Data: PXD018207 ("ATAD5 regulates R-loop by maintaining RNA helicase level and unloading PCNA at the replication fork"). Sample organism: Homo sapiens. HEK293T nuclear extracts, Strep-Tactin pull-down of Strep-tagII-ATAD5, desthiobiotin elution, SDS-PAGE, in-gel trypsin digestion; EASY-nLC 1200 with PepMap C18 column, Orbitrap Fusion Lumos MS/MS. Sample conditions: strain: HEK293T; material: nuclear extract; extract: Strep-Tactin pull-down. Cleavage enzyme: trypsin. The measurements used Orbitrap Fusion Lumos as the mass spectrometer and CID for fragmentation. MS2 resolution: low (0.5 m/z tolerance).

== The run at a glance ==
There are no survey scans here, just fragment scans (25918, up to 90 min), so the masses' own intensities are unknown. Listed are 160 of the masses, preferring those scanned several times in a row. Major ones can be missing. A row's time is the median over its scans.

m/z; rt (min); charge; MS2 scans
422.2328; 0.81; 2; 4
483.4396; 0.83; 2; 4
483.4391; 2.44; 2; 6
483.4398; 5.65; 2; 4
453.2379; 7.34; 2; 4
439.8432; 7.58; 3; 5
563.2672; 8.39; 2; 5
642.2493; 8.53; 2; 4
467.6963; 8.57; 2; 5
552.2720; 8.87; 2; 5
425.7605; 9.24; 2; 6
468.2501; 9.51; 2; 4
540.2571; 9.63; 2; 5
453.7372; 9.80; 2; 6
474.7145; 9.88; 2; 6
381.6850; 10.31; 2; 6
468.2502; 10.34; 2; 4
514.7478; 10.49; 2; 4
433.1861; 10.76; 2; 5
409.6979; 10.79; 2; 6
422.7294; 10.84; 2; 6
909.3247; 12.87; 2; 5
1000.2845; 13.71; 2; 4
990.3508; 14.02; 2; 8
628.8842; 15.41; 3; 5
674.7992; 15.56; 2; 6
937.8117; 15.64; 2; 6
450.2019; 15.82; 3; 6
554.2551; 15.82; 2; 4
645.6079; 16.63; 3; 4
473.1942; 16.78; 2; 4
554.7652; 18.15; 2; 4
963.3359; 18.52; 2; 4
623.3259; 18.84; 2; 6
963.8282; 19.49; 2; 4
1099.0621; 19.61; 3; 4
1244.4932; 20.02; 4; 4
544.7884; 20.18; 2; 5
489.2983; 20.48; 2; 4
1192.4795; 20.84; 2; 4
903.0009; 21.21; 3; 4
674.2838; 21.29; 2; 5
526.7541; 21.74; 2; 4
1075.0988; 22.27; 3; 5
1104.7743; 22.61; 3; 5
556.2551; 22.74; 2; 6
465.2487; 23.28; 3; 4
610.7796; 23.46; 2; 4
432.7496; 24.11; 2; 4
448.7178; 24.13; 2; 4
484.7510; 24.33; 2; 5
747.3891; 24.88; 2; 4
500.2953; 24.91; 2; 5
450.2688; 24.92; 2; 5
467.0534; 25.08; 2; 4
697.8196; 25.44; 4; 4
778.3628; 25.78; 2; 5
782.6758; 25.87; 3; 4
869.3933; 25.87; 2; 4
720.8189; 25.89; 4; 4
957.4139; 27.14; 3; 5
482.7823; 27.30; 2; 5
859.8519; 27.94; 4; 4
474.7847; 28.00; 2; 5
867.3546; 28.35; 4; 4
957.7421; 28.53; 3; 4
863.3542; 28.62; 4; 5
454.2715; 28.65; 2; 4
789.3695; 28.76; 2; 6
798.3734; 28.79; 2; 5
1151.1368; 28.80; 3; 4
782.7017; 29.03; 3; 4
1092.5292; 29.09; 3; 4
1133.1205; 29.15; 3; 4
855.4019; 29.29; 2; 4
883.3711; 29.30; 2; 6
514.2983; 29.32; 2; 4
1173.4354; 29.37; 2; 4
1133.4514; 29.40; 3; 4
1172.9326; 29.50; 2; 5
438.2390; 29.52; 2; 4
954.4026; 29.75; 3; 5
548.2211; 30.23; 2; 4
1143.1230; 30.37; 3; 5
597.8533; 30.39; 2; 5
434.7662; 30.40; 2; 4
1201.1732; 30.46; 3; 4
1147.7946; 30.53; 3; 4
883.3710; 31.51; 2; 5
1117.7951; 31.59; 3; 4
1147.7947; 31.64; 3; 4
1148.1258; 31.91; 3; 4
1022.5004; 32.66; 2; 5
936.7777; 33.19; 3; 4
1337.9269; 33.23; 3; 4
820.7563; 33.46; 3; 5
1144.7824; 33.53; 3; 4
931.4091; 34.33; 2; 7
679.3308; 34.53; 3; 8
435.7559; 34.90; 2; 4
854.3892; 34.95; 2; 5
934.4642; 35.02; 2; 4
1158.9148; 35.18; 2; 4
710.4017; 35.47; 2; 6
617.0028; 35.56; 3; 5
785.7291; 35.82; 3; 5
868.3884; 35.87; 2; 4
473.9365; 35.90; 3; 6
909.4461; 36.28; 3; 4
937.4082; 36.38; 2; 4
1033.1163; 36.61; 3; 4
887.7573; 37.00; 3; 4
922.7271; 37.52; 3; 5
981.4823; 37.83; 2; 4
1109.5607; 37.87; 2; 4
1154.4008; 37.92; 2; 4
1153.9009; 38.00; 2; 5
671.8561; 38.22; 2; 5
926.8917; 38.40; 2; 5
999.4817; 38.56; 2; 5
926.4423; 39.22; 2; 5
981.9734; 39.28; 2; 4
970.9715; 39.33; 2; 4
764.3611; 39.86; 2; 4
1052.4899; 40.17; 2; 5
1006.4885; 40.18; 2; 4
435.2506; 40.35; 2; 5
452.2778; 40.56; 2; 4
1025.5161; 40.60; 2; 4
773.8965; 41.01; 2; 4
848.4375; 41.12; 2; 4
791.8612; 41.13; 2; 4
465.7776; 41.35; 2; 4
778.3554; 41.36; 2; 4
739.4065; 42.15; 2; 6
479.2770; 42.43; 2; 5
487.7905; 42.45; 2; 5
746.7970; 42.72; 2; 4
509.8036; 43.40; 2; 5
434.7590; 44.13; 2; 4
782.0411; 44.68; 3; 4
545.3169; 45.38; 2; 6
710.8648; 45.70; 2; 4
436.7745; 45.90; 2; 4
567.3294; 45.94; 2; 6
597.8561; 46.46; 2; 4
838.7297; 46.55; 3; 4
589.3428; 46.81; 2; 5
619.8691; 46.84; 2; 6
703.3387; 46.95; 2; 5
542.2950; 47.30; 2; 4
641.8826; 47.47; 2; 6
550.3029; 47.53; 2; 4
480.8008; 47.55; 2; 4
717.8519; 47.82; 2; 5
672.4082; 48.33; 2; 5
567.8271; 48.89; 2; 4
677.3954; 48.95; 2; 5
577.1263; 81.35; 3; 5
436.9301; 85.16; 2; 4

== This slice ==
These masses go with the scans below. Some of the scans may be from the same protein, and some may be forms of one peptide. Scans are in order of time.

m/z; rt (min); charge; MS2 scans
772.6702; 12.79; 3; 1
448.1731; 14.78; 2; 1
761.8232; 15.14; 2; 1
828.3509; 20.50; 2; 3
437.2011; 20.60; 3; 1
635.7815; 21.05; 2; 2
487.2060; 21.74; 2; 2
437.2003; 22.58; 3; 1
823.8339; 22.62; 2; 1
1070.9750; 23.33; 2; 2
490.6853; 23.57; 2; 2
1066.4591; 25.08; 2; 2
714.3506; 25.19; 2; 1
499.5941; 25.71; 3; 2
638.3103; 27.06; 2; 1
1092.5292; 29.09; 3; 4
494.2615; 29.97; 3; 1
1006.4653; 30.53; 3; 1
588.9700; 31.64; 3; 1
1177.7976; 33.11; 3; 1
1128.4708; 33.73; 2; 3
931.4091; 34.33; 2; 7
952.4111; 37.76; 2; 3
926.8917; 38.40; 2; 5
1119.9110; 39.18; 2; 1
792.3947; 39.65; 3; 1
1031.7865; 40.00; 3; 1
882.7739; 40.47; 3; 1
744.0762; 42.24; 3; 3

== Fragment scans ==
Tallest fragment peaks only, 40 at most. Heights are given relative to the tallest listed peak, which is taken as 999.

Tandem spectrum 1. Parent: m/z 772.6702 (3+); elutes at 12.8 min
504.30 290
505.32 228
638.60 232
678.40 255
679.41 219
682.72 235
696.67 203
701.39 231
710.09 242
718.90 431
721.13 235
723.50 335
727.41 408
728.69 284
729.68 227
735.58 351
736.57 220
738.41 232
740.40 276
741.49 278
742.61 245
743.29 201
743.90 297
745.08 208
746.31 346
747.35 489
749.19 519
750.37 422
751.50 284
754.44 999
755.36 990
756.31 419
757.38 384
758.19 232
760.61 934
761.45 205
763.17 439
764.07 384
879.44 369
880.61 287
Peak identities: 749.19 [y6], 879.44 [b9]
Candidate: ASGDFC[Carbamidomethyl]SPGEGM[Oxidation]EILQQVC[Carbamidomethyl]SK
Probability: 60%
Source protein: HAUS augmin-like complex subunit 4 (HAUS4, Q9H6D7), if the peptide is right

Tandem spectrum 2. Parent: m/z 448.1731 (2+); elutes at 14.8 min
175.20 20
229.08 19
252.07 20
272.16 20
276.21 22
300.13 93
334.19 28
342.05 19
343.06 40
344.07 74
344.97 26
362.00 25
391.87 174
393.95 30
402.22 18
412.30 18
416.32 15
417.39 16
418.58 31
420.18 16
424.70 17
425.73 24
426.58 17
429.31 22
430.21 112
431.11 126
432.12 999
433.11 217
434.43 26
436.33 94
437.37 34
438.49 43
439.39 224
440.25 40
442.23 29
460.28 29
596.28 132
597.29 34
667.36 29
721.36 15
Peak identities: 175.20 [y1], 276.21 [y2], 300.13 [b3], 334.19 [y5++], 391.87 [y6++], 436.33 [y3], 437.37 [y3 isotope], 439.39 [precursor-H2O++], 442.23 [b4-H2O], 460.28 [b4], 596.28 [y4], 597.29 [y4 isotope], 667.36 [y5], 721.36 [b6]
Candidate: [Acetyl]-ADAC[Carbamidomethyl]C[Carbamidomethyl]TR
Probability: 99%
Source protein: Keratin-associated protein 10-8 (KRTAP10-8, P60410) (or a close relative), a common contaminant

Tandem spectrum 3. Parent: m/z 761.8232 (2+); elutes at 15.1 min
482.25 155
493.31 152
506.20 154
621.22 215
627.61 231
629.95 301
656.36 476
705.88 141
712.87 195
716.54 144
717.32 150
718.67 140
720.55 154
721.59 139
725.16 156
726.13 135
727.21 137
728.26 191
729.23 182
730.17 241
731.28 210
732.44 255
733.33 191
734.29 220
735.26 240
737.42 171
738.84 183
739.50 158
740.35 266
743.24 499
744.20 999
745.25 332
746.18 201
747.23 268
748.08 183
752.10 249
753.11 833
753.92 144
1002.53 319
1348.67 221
Peak identities: 482.25 [y3], 493.31 [a4], 629.95 [y10++], 656.36 [y5], 737.42 [y6-H2O], 753.11 [precursor-H2O++], 1002.53 [y8], 1348.67 [b11]
Candidate: TYQQSC[Carbamidomethyl]VSSC[Trioxidation]RR
Probability: 35%
Source protein: Keratin-associated protein 11-1 (KRTAP11-1, Q8IUC1) (or a close relative), a common contaminant, if the peptide is right

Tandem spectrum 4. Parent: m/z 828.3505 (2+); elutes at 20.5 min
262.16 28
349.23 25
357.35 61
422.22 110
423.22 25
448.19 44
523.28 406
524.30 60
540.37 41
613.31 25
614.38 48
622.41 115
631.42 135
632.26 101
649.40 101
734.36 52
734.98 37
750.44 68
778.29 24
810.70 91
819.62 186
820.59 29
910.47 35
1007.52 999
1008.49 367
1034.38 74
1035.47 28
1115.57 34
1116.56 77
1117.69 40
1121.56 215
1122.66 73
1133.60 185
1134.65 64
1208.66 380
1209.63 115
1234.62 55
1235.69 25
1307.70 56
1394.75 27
Peak identities: 262.16 [y2], 349.23 [b3], 422.22 [y3], 423.22 [y3 isotope], 448.19 [b4], 523.28 [y4], 524.30 [y4 isotope], 622.41 [y5], 631.42 [b6-H2O], 649.40 [b6], 734.36 [y12++], 750.44 [y6], 819.62 [precursor-H2O++], 910.47 [y7], 1007.52 [y8], 1008.49 [y8 isotope], 1034.38 [b9], 1035.47 [b9 isotope], 1115.57 [b10-H2O], 1116.56 [b10-NH3], 1117.69 [b10-NH3 isotope], 1121.56 [y9], 1122.66 [y9 isotope], 1133.60 [b10], 1134.65 [b10 isotope], 1208.66 [y10], 1209.63 [y10 isotope], 1234.62 [b11], 1235.69 [b11 isotope], 1307.70 [y11], 1394.75 [b12]
Candidate: TSC[Carbamidomethyl]VSNPC[Carbamidomethyl]QVTC[Carbamidomethyl]SR
Probability: 99%
Source protein: Keratin-associated protein 11-1 (KRTAP11-1, Q8IUC1) (or a close relative), a common contaminant

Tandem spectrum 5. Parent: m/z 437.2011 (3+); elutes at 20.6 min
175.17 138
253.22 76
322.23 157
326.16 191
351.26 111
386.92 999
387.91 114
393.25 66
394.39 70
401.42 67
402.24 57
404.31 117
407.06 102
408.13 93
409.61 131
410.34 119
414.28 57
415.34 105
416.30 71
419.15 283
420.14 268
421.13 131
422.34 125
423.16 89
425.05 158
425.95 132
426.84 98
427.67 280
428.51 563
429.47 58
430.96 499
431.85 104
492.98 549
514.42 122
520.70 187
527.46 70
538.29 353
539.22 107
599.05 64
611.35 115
Peak identities: 175.17 [y1], 253.22 [b2-NH3], 326.16 [y2], 386.92 [b5++], 427.67 [y6++], 428.51 [a3], 492.98 [b7++], 520.70 [y7++], 538.29 [y4], 539.22 [y4 isotope], 599.05 [y8++]
Candidate: IRWC[Carbamidomethyl]RPDC[Trioxidation]R
Probability: 90%
Source protein: Keratin-associated protein 1-1 (KRTAP1-1, Q07627) (or a close relative), a common contaminant

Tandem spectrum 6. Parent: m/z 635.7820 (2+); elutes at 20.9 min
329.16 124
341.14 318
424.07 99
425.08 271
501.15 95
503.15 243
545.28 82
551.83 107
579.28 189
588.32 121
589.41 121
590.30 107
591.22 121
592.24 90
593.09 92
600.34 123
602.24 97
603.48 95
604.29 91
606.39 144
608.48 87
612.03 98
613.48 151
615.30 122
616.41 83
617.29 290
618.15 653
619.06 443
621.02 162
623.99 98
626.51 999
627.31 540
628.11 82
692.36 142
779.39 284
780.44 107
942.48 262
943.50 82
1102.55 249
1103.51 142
Peak identities: 329.16 [b3], 551.83 [y9++], 579.28 [y5 or b5], 626.51 [precursor-H2O++], 692.36 [y6 or b6], 779.39 [y7], 780.44 [y7 isotope], 942.48 [y8], 943.50 [y8 isotope], 1102.55 [y9], 1103.51 [y9 isotope]
Candidate: PAC[Carbamidomethyl]YSLC[Carbamidomethyl]SGQK
Probability: 99%
Source protein: Keratin-associated protein 10-10 (KRTAP10-10, P60014) (or a close relative), a common contaminant

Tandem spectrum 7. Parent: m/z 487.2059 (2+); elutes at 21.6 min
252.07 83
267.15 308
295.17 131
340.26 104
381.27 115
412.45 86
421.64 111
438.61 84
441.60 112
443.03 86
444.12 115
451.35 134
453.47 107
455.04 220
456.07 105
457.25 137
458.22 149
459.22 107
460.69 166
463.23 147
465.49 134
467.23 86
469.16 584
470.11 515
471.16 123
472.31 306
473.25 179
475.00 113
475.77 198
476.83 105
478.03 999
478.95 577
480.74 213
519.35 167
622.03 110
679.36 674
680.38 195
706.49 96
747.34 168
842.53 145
Peak identities: 267.15 [a2], 295.17 [b2], 340.26 [y5++], 478.03 [precursor-H2O++], 519.35 [y4], 679.36 [y5], 680.38 [y5 isotope], 842.53 [y6]
Candidate: MYC[Carbamidomethyl]C[Carbamidomethyl]ALR
Probability: 90%
Source protein: Keratin-associated protein 3-1 (KRTAP3-1, Q9BYR8) (or a close relative), a common contaminant

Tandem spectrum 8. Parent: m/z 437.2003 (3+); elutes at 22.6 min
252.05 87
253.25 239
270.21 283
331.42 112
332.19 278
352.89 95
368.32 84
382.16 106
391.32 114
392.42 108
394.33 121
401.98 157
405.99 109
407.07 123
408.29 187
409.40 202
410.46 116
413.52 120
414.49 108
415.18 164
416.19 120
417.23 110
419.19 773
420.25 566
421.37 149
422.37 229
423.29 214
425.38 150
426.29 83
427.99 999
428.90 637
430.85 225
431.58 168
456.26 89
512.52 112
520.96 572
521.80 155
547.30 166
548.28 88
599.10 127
The same precursor as scan 5, but 2 min later. A modification may sit on another residue here, which would move the fragments between the two sites. Recurring here: scan 5's y6++, y7++ and y8++.
Peak identities: 270.21 [b2], 382.16 [b5++], 427.99 [y6++], 430.85 [b6++], 456.26 [b3], 520.96 [y7++], 547.30 [y4], 599.10 [y8++]
Candidate: IRWC[Trioxidation]RPDC[Carbamidomethyl]R
Probability: 85%
Source protein: Keratin-associated protein 1-1 (KRTAP1-1, Q07627) (or a close relative), a common contaminant

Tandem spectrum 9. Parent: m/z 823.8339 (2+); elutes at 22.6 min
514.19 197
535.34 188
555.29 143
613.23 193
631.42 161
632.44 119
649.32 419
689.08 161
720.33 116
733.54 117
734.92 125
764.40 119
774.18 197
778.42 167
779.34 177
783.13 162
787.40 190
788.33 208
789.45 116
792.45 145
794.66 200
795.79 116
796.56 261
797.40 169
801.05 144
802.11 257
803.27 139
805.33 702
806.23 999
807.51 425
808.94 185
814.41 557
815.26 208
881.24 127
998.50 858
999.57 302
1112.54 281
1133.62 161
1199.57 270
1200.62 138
Peak identities: 514.19 [y4], 535.34 [b5], 613.23 [y5], 631.42 [b6-H2O], 649.32 [b6], 814.41 [precursor-H2O++], 998.50 [y8], 999.57 [y8 isotope], 1112.54 [y9], 1133.62 [b10], 1199.57 [y10], 1200.62 [y10 isotope]
Candidate: TSC[Carbamidomethyl]VSNPC[Carbamidomethyl]QVTC[Trioxidation]SR
Probability: 35%
Source protein: Keratin-associated protein 11-1 (KRTAP11-1, Q8IUC1) (or a close relative), a common contaminant, if the peptide is right

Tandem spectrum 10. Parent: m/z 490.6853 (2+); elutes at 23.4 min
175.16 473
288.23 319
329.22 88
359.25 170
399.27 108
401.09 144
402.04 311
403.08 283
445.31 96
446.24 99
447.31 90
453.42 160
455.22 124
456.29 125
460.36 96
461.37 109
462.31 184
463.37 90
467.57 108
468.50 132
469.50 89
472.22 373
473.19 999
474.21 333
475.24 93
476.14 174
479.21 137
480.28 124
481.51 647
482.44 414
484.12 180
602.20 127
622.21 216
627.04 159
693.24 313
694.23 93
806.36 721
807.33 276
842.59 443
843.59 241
Peak identities: 175.16 [y1], 288.23 [y2], 359.25 [y3], 481.51 [precursor-H2O++], 622.21 [b4], 693.24 [b5], 694.23 [b5 isotope], 806.36 [b6], 807.33 [b6 isotope]
Candidate: M[Oxidation]YC[Trioxidation]C[Carbamidomethyl]ALR
Probability: 80%
Source protein: Keratin-associated protein 3-1 (KRTAP3-1, Q9BYR8) (or a close relative), a common contaminant, if the peptide is right

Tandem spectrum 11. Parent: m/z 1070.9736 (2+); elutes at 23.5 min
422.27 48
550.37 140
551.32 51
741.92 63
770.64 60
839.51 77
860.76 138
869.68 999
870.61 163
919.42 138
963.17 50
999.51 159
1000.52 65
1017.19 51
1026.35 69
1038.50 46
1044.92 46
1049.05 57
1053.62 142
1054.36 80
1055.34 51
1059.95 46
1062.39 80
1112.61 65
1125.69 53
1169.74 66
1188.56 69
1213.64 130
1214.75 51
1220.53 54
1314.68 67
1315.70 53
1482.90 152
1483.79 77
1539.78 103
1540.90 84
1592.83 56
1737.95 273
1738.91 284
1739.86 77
Peak identities: 422.27 [y3], 550.37 [y4], 551.32 [y4 isotope], 741.92 [y13++], 770.64 [y14++], 839.51 [y7], 860.76 [b17++ or y16-H2O++], 869.68 [y16++], 919.42 [y17++], 999.51 [y8], 1000.52 [y8 isotope], 1112.61 [y9], 1213.64 [y10], 1214.75 [y10 isotope], 1314.68 [y11], 1315.70 [y11 isotope], 1482.90 [y13], 1483.79 [y13 isotope], 1539.78 [y14], 1540.90 [y14 isotope], 1737.95 [y16], 1738.91 [y16 isotope]
Candidate: GC[Carbamidomethyl]SVPTGPATTIC[Carbamidomethyl]SSDKSC[Carbamidomethyl]R
Probability: 99%
Source protein: Keratin-associated protein 3-3 (KRTAP3-3, Q9BYR6) (or a close relative), a common contaminant

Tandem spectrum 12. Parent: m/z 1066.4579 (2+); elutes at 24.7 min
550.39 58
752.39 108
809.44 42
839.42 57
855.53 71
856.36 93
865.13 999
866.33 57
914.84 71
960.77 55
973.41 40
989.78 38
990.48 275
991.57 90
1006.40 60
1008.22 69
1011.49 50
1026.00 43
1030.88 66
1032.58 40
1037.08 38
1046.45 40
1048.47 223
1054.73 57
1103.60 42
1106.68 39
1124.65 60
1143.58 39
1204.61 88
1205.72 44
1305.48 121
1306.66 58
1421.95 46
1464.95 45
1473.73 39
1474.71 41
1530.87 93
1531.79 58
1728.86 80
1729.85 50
Against scan 11, the neutral mass is about 9.03 Da lighter. The peaks in common include that scan's y4 and y7. Moved by the same mass: that scan's y8 to 990.48, y9 to 1103.60, y10 to 1204.61, y11 to 1305.48, y13 to 1473.73.
Peak identities: 550.39 [y4], 752.39 [y6], 809.44 [b9-H2O], 839.42 [y7], 865.13 [y16++], 973.41 [y8-NH3], 990.48 [y8], 991.57 [y8 isotope], 1011.49 [b11-H2O], 1103.60 [y9], 1124.65 [b12-H2O], 1204.61 [y10], 1205.72 [y10 isotope], 1305.48 [y11], 1306.66 [y11 isotope], 1473.73 [y13], 1474.71 [y13 isotope], 1530.87 [y14], 1531.79 [y14 isotope], 1728.86 [y16], 1729.85 [y16 isotope]
Candidate: GC[Carbamidomethyl]SVPTGPATTIC[Trioxidation]SSDKSC[Carbamidomethyl]R
Probability: 90%
Source protein: Keratin-associated protein 3-3 (KRTAP3-3, Q9BYR6) (or a close relative), a common contaminant

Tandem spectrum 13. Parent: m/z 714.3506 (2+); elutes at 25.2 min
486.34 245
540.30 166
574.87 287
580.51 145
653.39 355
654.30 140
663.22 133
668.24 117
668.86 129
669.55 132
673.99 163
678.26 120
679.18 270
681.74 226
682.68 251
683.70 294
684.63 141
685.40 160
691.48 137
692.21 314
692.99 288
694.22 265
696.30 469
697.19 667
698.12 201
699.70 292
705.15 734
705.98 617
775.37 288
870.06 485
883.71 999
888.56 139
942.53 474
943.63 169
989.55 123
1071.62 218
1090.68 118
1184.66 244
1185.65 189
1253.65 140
Peak identities: 486.34 [b4], 540.30 [y4], 653.39 [y5], 654.30 [y5 isotope], 705.15 [precursor-H2O++], 775.37 [b6], 888.56 [b7], 942.53 [y7], 943.63 [y7 isotope], 989.55 [b8], 1071.62 [y8], 1090.68 [b9], 1184.66 [y9], 1185.65 [y9 isotope], 1253.65 [b10]
Candidate: SRLEC[Carbamidomethyl]EITTYR
Probability: 99%
Source protein: Keratin, type I cytoskeletal 39 (KRT39, Q6A163) (or a close relative), a common contaminant

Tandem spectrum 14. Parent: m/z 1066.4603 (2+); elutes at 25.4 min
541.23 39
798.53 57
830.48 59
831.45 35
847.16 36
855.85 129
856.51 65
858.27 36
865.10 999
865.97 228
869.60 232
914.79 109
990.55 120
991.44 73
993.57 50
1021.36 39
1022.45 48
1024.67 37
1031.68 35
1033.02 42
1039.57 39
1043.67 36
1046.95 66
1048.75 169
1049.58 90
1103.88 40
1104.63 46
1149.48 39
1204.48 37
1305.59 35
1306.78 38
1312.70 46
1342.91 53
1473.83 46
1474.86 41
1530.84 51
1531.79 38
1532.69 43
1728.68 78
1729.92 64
Same precursor as scan 12. A modification may sit on another residue here, which would move the fragments between the two sites. Shared peaks include scan 12's y8, y11, y13, y14 and y16++.
Peak identities: 830.48 [y7], 831.45 [y7 isotope], 865.10 [y16++], 914.79 [y17++], 990.55 [y8], 991.44 [y8 isotope], 1305.59 [y11], 1473.83 [y13], 1474.86 [y13 isotope], 1530.84 [y14], 1531.79 [y14 isotope]
Candidate: GC[Carbamidomethyl]SVPTGPATTIC[Carbamidomethyl]SSDKSC[Trioxidation]R
Probability: 85%
Source protein: Keratin-associated protein 3-3 (KRTAP3-3, Q9BYR6) (or a close relative), a common contaminant

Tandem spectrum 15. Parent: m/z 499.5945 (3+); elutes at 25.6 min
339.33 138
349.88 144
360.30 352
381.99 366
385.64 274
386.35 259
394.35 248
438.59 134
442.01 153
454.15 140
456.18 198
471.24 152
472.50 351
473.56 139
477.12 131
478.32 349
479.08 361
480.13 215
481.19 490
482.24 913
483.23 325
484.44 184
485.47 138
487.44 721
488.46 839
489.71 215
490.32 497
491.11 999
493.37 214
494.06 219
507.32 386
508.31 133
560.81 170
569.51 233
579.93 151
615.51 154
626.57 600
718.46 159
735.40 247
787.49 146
Peak identities: 339.33 [b3], 360.30 [y3], 381.99 [b6++], 442.01 [y7++], 507.32 [y4], 508.31 [y4 isotope], 569.51 [b9++], 579.93 [y9++], 615.51 [b5], 626.57 [b10++], 735.40 [y6]
Candidate: KPIYLM[Oxidation]NNFNAR
Probability: 99%
Source protein: Keratin, type I cytoskeletal 39 (KRT39, Q6A163) (or a close relative), a common contaminant

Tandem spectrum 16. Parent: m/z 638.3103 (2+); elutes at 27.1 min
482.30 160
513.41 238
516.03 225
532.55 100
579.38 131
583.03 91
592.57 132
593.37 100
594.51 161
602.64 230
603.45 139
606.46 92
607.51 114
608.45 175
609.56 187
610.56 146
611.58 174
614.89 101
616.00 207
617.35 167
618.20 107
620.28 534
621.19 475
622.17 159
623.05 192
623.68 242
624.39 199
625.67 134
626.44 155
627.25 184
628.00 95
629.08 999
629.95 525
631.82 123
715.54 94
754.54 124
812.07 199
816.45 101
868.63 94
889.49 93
Peak identities: no assignments
Candidate: unknown

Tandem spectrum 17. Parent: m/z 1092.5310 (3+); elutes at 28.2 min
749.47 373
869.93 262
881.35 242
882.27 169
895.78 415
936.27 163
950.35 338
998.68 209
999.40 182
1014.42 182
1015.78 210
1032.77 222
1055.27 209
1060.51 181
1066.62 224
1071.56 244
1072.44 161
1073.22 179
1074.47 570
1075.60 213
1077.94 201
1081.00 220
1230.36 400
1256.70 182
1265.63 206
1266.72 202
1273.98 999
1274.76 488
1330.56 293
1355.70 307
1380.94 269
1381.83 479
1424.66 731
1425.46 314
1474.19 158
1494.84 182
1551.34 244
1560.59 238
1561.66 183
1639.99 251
Peak identities: 749.47 [y7], 895.78 [y17++], 950.35 [y27+++], 999.40 [b10-H2O], 1230.36 [y23++], 1265.63 [y11], 1266.72 [y11 isotope], 1273.98 [y24++], 1330.56 [y25++], 1424.66 [y27++], 1474.19 [y28++], 1494.84 [b29++], 1551.34 [b30++]
Candidate: ITNVSTISSNN[Deamidated]GC[Carbamidomethyl]HPGGLTVNNC[Carbamidomethyl]QPAGHVLR
Probability: 65%
Other contenders: ITNVSTISSN[Deamidated]NGC[Carbamidomethyl]HPGGLTVNNC[Carbamidomethyl]QPAGHVLR (confidence 5%); ITNVSTISSNNGC[Carbamidomethyl]HPGGLTVNN[Deamidated]C[Carbamidomethyl]QPAGHVLR (confidence 5%); ITNVSTISSNNGC[Carbamidomethyl]HPGGLTVN[Deamidated]NC[Carbamidomethyl]QPAGHVLR (confidence 5%)
Source protein: Keratin, type I cytoskeletal 39 (KRT39, Q6A163) (or a close relative), a common contaminant

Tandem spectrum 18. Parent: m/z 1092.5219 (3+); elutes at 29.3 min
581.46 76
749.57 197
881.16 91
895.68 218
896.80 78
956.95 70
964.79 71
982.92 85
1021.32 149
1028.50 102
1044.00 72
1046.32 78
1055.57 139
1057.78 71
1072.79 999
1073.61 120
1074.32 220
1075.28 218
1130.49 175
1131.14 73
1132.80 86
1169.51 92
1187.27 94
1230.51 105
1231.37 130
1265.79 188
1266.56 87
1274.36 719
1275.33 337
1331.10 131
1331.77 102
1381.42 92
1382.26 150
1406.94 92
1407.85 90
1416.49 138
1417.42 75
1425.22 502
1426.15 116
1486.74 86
Peak identities: 581.46 [y5], 749.57 [y7], 895.68 [y17++], 1021.32 [y29+++], 1044.00 [y19++], 1072.79 [y20++], 1130.49 [y21++], 1132.80 [b11], 1187.27 [y22++], 1230.51 [y23++], 1265.79 [y11 or y24-NH3++], 1274.36 [y24++], 1331.10 [y25++], 1381.42 [y26++], 1486.74 [b14]
Candidate: ITNVSTISSNN[Deamidated]GC[Carbamidomethyl]HPGGLTVNNC[Carbamidomethyl]QPAGHVLR
Probability: 85%
Source protein: Keratin, type I cytoskeletal 39 (KRT39, Q6A163) (or a close relative), a common contaminant

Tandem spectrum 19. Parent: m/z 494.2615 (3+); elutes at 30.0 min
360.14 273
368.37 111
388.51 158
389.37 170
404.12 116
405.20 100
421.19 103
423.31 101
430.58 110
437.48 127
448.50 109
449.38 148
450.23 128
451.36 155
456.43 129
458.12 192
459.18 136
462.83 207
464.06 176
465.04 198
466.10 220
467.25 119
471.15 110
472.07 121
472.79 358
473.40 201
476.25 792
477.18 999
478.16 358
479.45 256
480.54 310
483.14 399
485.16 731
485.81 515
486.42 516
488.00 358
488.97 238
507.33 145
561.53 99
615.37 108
Against scan 15, this peptide measures about 16.00 Da lighter. Shared peaks include that scan's b5, y3 and y4. Shifted by that mass, divided by the ion's charge: that scan's b9++ to 561.53.
Peak identities: 360.14 [y3], 368.37 [y6++], 488.00 [b8++], 507.33 [y4], 561.53 [b9++], 615.37 [b5]
Candidate: KPIYLMNNFNAR
Probability: 90%
Source protein: Keratin, type I cytoskeletal 39 (KRT39, Q6A163) (or a close relative), a common contaminant

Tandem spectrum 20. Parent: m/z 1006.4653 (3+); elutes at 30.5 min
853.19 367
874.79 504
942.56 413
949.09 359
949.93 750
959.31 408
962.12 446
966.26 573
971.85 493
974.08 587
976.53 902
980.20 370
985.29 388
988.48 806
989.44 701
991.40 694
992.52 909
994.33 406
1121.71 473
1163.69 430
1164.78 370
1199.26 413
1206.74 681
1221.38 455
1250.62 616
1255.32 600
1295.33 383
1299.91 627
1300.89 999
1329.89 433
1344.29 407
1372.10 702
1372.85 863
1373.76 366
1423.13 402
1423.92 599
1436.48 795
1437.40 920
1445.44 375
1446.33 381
Peak identities: 874.79 [b15++], 942.56 [y8], 992.52 [b9], 1163.69 [b20++], 1206.74 [y20++], 1299.91 [y22++ or b22++], 1372.10 [b24++], 1423.13 [y24++], 1436.48 [b25++]
Candidate: TASC[Carbamidomethyl]VSLLC[Carbamidomethyl]RPVC[Carbamidomethyl]SRPAC[Carbamidomethyl]YSLC[Carbamidomethyl]SGQK
Probability: 90%
Source protein: Keratin-associated protein 10-10 (KRTAP10-10, P60014) (or a close relative), a common contaminant

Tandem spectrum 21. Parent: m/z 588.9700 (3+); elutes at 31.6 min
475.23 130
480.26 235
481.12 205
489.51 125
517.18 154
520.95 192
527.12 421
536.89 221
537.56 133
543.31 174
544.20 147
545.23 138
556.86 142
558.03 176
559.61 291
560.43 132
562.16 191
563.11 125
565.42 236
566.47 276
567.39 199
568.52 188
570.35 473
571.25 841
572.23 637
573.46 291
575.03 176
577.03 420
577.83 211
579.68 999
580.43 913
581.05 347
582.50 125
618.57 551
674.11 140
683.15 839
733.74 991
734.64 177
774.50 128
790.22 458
Peak identities: 480.26 [y8++], 527.12 [y13+++], 536.89 [y9++], 566.47 [b10++], 618.57 [y10++], 683.15 [y11++], 733.74 [y12++], 790.22 [y13++]
Candidate: ADLTEYLSTHYKAPR
Probability: 99%
Source protein: Cytochrome b-c1 complex subunit 1, mitochondrial (UQCRC1, P31930)

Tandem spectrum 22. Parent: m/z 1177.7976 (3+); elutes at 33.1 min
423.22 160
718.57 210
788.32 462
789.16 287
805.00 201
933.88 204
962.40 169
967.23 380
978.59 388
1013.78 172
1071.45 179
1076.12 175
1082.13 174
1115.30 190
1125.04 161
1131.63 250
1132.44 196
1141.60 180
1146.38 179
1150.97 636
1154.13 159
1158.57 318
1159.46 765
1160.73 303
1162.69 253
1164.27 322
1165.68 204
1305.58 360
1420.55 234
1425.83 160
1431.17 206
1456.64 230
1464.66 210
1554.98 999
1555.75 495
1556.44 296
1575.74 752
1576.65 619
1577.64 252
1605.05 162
Peak identities: 423.22 [b3], 788.32 [y15++], 978.59 [b15++], 1071.45 [a8], 1160.73 [y11], 1431.17 [b23-H2O++], 1456.64 [y25++], 1554.98 [y27++], 1575.74 [y15], 1576.65 [y15 isotope]
Candidate: C[Carbamidomethyl]YVPVC[Carbamidomethyl]C[Carbamidomethyl]C[Carbamidomethyl]KPVC[Carbamidomethyl]SWVPAC[Carbamidomethyl]SC[Carbamidomethyl]TSC[Carbamidomethyl]GSC[Carbamidomethyl]GGSK picked at isotope +1
Probability: 60%
Source protein: Keratin-associated protein 5-2 (KRTAP5-2, Q701N4) (or a close relative), a common contaminant, if the peptide is right

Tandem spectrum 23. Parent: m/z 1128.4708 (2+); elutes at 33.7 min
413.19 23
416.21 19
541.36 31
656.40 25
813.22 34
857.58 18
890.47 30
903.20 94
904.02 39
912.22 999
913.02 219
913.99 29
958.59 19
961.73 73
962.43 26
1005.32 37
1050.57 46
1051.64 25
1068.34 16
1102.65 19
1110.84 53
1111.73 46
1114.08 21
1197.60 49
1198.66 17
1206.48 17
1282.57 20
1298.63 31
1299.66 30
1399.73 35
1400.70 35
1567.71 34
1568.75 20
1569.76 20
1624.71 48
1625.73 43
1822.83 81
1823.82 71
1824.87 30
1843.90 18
Peak identities: 413.19 [y3], 416.21 [b4-H2O], 541.36 [y4], 656.40 [y5], 813.22 [y14++], 857.58 [b9], 890.47 [y7], 903.20 [y16-H2O++], 912.22 [y16++], 958.59 [b10], 961.73 [y17++], 1005.32 [y18++], 1050.57 [y8], 1051.64 [y8 isotope], 1197.60 [y9], 1198.66 [y9 isotope], 1298.63 [y10], 1299.66 [y10 isotope], 1399.73 [y11], 1400.70 [y11 isotope], 1567.71 [y13], 1568.75 [y13 isotope], 1624.71 [y14], 1625.73 [y14 isotope], 1822.83 [y16], 1823.82 [y16 isotope], 1843.90 [b17]
Candidate: SC[Carbamidomethyl]SVPTGPATTFC[Carbamidomethyl]SFDKSC[Trioxidation]R
Probability: 85%
Source protein: Keratin-associated protein 3-1 (KRTAP3-1, Q9BYR8) (or a close relative), a common contaminant

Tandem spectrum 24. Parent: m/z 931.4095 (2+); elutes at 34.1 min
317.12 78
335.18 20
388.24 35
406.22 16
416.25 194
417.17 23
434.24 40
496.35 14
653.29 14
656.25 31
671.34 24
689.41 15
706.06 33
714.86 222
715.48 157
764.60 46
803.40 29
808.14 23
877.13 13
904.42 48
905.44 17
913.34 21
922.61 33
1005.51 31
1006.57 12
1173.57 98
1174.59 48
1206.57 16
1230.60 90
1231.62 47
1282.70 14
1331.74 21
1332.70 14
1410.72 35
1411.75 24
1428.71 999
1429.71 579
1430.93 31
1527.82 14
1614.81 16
Compared with scan 23, the neutral mass is about 394.12 Da lighter. Shifted by that mass: scan 23's y7 to 496.35 (y4 here), y8 to 656.25 (y5 here), y9 to 803.40 (y6 here), y10 to 904.42 (y7 here), y11 to 1005.51 (y8 here).
Peak identities: 317.12 [b3-H2O], 335.18 [b3], 416.25 [b4-H2O], 434.24 [b4], 496.35 [y4], 656.25 [y5], 671.34 [b7-H2O], 689.41 [b7], 706.06 [y13-H2O++], 714.86 [y13++], 764.60 [y14++], 803.40 [y6], 808.14 [y15++], 904.42 [y7], 905.44 [y7 isotope], 922.61 [precursor-H2O++], 1005.51 [y8], 1006.57 [y8 isotope], 1173.57 [y10], 1174.59 [y10 isotope], 1206.57 [b12], 1230.60 [y11], 1231.62 [y11 isotope], 1331.74 [y12], 1332.70 [y12 isotope], 1410.72 [y13-H2O], 1428.71 [y13], 1429.71 [y13 isotope], 1614.81 [y15]
Candidate: SC[Carbamidomethyl]SVPTGPATTFC[Carbamidomethyl]SFDK
Probability: 99%
Source protein: Keratin-associated protein 3-1 (KRTAP3-1, Q9BYR8) (or a close relative), a common contaminant

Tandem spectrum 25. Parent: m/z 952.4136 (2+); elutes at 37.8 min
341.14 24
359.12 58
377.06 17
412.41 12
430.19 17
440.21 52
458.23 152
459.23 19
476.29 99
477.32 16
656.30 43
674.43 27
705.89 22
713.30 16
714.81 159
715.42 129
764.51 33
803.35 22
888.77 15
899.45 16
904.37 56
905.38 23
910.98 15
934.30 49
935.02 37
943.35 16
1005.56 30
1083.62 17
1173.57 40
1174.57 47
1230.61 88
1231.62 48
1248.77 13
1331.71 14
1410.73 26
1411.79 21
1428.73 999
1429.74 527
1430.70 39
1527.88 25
Relative to scan 24, this peptide measures about 42.01 Da heavier. The peaks in common include scan 24's y7, y8, y10, y11, y12, y13, y13++ and y14++. Shifted by that mass: that scan's b4 to 476.29.
Peak identities: 359.12 [b3-H2O], 458.23 [b4-H2O], 476.29 [b4], 477.32 [b4 isotope], 674.43 [b6], 705.89 [y13-H2O++], 714.81 [y13++], 764.51 [y14++], 803.35 [y6], 899.45 [b9], 904.37 [y7], 905.38 [y7 isotope], 1005.56 [y8], 1083.62 [b11-H2O], 1173.57 [y10], 1230.61 [y11], 1331.71 [y12], 1410.73 [y13-H2O], 1428.73 [y13], 1429.74 [y13 isotope], 1527.88 [y14]
Candidate: [Acetyl]-SC[Carbamidomethyl]SVPTGPATTFC[Carbamidomethyl]SFDK
Probability: 85%
Source protein: Keratin-associated protein 3-1 (KRTAP3-1, Q9BYR8) (or a close relative), a common contaminant

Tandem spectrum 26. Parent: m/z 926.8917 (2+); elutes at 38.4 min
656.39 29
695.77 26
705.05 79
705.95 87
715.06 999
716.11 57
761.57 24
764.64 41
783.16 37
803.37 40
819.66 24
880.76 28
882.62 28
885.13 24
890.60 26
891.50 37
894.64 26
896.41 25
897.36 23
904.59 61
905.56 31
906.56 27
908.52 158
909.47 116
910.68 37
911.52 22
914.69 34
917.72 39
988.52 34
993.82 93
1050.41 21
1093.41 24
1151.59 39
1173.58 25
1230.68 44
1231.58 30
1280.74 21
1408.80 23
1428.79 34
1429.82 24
Peak identities: 656.39 [y5], 705.95 [y13-H2O++], 715.06 [y13++], 764.64 [y14++], 803.37 [y6], 904.59 [y7], 905.56 [y7 isotope], 988.52 [y8-NH3], 1050.41 [b11], 1173.58 [y10], 1230.68 [y11], 1231.58 [y11 isotope], 1428.79 [y13], 1429.82 [y13 isotope]
Candidate: SC[Trioxidation]SVPTGPATTFC[Carbamidomethyl]SFDK
Probability: 40%
Source protein: Keratin-associated protein 3-1 (KRTAP3-1, Q9BYR8) (or a close relative), a common contaminant, if the peptide is right

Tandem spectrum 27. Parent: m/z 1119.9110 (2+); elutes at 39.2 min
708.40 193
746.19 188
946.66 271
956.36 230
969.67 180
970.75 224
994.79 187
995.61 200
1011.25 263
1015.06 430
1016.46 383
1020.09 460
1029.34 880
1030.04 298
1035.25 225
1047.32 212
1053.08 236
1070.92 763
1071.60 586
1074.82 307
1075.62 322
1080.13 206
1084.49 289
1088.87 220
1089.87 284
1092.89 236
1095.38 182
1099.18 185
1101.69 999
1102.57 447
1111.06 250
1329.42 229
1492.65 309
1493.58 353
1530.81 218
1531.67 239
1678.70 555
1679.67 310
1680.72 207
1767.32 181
Peak identities: 708.40 [b5], 746.19 [y6], 994.79 [y16++], 1329.42 [b11], 1492.65 [b12], 1493.58 [b12 isotope], 1530.81 [y13], 1531.67 [y13 isotope], 1678.70 [b13], 1679.67 [b13 isotope]
Candidate: YSC[Carbamidomethyl]C[Carbamidomethyl]HPSC[Carbamidomethyl]YGGYWSSGFY picked at isotope +1
Probability: 75%
Source protein: Keratin-associated protein 19-7 (KRTAP19-7, Q3SYF9) (or a close relative), a common contaminant, if the peptide is right

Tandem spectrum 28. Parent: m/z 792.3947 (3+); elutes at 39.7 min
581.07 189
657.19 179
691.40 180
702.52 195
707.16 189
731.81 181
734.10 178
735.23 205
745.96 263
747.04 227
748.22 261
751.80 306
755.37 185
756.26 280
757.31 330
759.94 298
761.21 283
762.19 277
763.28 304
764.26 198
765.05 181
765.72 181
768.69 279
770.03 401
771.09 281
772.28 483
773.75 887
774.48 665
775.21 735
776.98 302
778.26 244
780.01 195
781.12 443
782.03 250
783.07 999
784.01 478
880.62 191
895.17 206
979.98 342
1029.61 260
Peak identities: no assignments
Candidate: no peptide assigned

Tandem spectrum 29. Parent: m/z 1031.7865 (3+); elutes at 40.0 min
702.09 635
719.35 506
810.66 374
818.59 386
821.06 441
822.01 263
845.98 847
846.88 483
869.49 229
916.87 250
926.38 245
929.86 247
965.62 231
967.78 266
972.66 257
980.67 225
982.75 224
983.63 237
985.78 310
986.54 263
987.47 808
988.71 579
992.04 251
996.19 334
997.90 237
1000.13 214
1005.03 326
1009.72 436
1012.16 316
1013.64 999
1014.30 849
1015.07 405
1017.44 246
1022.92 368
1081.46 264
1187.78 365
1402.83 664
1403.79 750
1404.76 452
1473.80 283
Peak identities: no assignments
Candidate: unidentified

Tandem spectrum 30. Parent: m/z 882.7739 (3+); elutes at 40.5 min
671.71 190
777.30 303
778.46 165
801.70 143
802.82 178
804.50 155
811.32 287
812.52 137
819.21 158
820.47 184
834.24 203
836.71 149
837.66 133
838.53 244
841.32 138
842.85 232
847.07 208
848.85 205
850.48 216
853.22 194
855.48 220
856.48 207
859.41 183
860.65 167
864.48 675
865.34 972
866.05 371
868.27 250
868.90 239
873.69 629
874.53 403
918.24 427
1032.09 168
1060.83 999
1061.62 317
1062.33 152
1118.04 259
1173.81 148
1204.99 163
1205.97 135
Peak identities: no assignments
Candidate: no reliable match

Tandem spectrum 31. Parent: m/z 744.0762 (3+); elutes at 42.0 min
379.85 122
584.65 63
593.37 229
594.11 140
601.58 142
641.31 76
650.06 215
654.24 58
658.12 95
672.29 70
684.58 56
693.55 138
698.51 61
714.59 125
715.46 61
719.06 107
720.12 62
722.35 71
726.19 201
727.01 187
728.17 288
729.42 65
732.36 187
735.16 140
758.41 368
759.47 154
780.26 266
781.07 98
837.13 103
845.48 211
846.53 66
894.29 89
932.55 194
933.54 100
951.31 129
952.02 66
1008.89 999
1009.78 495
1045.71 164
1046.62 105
Peak identities: no assignments
Candidate: none found

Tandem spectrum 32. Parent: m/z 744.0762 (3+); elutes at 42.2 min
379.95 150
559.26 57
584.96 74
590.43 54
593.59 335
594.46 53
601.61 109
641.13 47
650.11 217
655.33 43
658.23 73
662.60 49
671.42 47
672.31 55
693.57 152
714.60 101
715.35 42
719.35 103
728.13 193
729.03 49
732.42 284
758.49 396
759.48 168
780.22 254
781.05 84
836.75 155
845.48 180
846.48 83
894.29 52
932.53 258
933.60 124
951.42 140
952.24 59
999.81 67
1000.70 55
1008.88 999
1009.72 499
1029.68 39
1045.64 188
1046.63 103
Peak identities: 601.61 [y6], 650.11 [y12++], 932.53 [b9], 933.60 [b9 isotope]
Candidate: GGPPPERQINLSNIRAGNLAR
Probability: 25%
Other contenders: [Acetyl]-TADHHQLRSLTGLIRNLSR (confidence 10%)

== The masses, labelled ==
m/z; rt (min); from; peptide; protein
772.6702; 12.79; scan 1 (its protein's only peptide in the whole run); ASGDFC[Carbamidomethyl]SPGEGM[Oxidation]EILQQVC[Carbamidomethyl]SK (uncertain); HAUS4, if the peptide is right (rests on one peptide)
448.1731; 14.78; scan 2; [Acetyl]-ADAC[Carbamidomethyl]C[Carbamidomethyl]TR; KRTAP10-8 (or a close relative), a contaminant
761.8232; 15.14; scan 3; TYQQSC[Carbamidomethyl]VSSC[Trioxidation]RR (only a guess); KRTAP11-1 (or a close relative), a contaminant, if the peptide is right
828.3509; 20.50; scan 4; TSC[Carbamidomethyl]VSNPC[Carbamidomethyl]QVTC[Carbamidomethyl]SR; KRTAP11-1 (or a close relative), a contaminant
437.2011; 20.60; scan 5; IRWC[Carbamidomethyl]RPDC[Trioxidation]R; KRTAP1-1 (or a close relative), a contaminant
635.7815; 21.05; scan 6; PAC[Carbamidomethyl]YSLC[Carbamidomethyl]SGQK; KRTAP10-10 (or a close relative), a contaminant
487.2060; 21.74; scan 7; MYC[Carbamidomethyl]C[Carbamidomethyl]ALR; KRTAP3-1 (or a close relative), a contaminant
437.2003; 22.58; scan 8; IRWC[Trioxidation]RPDC[Carbamidomethyl]R; KRTAP1-1 (or a close relative), a contaminant
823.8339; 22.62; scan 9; TSC[Carbamidomethyl]VSNPC[Carbamidomethyl]QVTC[Trioxidation]SR (only a guess); KRTAP11-1 (or a close relative), a contaminant, if the peptide is right
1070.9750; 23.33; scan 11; GC[Carbamidomethyl]SVPTGPATTIC[Carbamidomethyl]SSDKSC[Carbamidomethyl]R; KRTAP3-3 (or a close relative), a contaminant
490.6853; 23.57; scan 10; M[Oxidation]YC[Trioxidation]C[Carbamidomethyl]ALR (uncertain); KRTAP3-1 (or a close relative), a contaminant, if the peptide is right
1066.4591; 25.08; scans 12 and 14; GC[Carbamidomethyl]SVPTGPATTIC[Trioxidation]SSDKSC[Carbamidomethyl]R; KRTAP3-3 (or a close relative), a contaminant
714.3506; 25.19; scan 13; SRLEC[Carbamidomethyl]EITTYR; KRT39 (or a close relative), a contaminant
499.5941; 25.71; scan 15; KPIYLM[Oxidation]NNFNAR; KRT39 (or a close relative), a contaminant
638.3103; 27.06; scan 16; not assigned; -
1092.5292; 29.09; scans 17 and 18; ITNVSTISSNN[Deamidated]GC[Carbamidomethyl]HPGGLTVNNC[Carbamidomethyl]QPAGHVLR; KRT39 (or a close relative), a contaminant
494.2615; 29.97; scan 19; KPIYLMNNFNAR; KRT39 (or a close relative), a contaminant
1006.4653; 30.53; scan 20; TASC[Carbamidomethyl]VSLLC[Carbamidomethyl]RPVC[Carbamidomethyl]SRPAC[Carbamidomethyl]YSLC[Carbamidomethyl]SGQK; KRTAP10-10 (or a close relative), a contaminant
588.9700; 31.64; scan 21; ADLTEYLSTHYKAPR; UQCRC1
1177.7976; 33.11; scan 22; C[Carbamidomethyl]YVPVC[Carbamidomethyl]C[Carbamidomethyl]C[Carbamidomethyl]KPVC[Carbamidomethyl]SWVPAC[Carbamidomethyl]SC[Carbamidomethyl]TSC[Carbamidomethyl]GSC[Carbamidomethyl]GGSK picked at isotope +1 (uncertain); KRTAP5-2 (or a close relative), a contaminant, if the peptide is right
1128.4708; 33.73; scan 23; SC[Carbamidomethyl]SVPTGPATTFC[Carbamidomethyl]SFDKSC[Trioxidation]R; KRTAP3-1 (or a close relative), a contaminant
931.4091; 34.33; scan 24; SC[Carbamidomethyl]SVPTGPATTFC[Carbamidomethyl]SFDK; KRTAP3-1 (or a close relative), a contaminant
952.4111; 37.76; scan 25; [Acetyl]-SC[Carbamidomethyl]SVPTGPATTFC[Carbamidomethyl]SFDK; KRTAP3-1 (or a close relative), a contaminant
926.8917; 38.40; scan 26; SC[Trioxidation]SVPTGPATTFC[Carbamidomethyl]SFDK (only a guess); KRTAP3-1 (or a close relative), a contaminant, if the peptide is right
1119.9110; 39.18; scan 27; YSC[Carbamidomethyl]C[Carbamidomethyl]HPSC[Carbamidomethyl]YGGYWSSGFY picked at isotope +1 (uncertain); KRTAP19-7 (or a close relative), a contaminant, if the peptide is right
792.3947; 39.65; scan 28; not assigned; -
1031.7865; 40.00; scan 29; not assigned; -
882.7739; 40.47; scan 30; not assigned; -
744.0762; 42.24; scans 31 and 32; GGPPPERQINLSNIRAGNLAR (only a guess); -

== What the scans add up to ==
- Scans 6 and 20: 2 peptides of Keratin-associated protein 10-10 (KRTAP10-10, P60014), a common contaminant. These scans cover residues 223-248 of its 251 residues. 1 of the peptides could also come from a close relative.
- Scans 7, 23, 24 and 25: 3 peptides of Keratin-associated protein 3-1 (KRTAP3-1, Q9BYR8), a common contaminant. These scans cover residues 1-27 of its 98 residues. Scans 10 and 26 may belong here too.
- Scans 13, 15, 17, 18 and 19: 3 peptides of Keratin, type I cytoskeletal 39 (KRT39, Q6A163), a common contaminant. These scans cover residues 22-52, 68-79 and 387-397 of its 491 residues.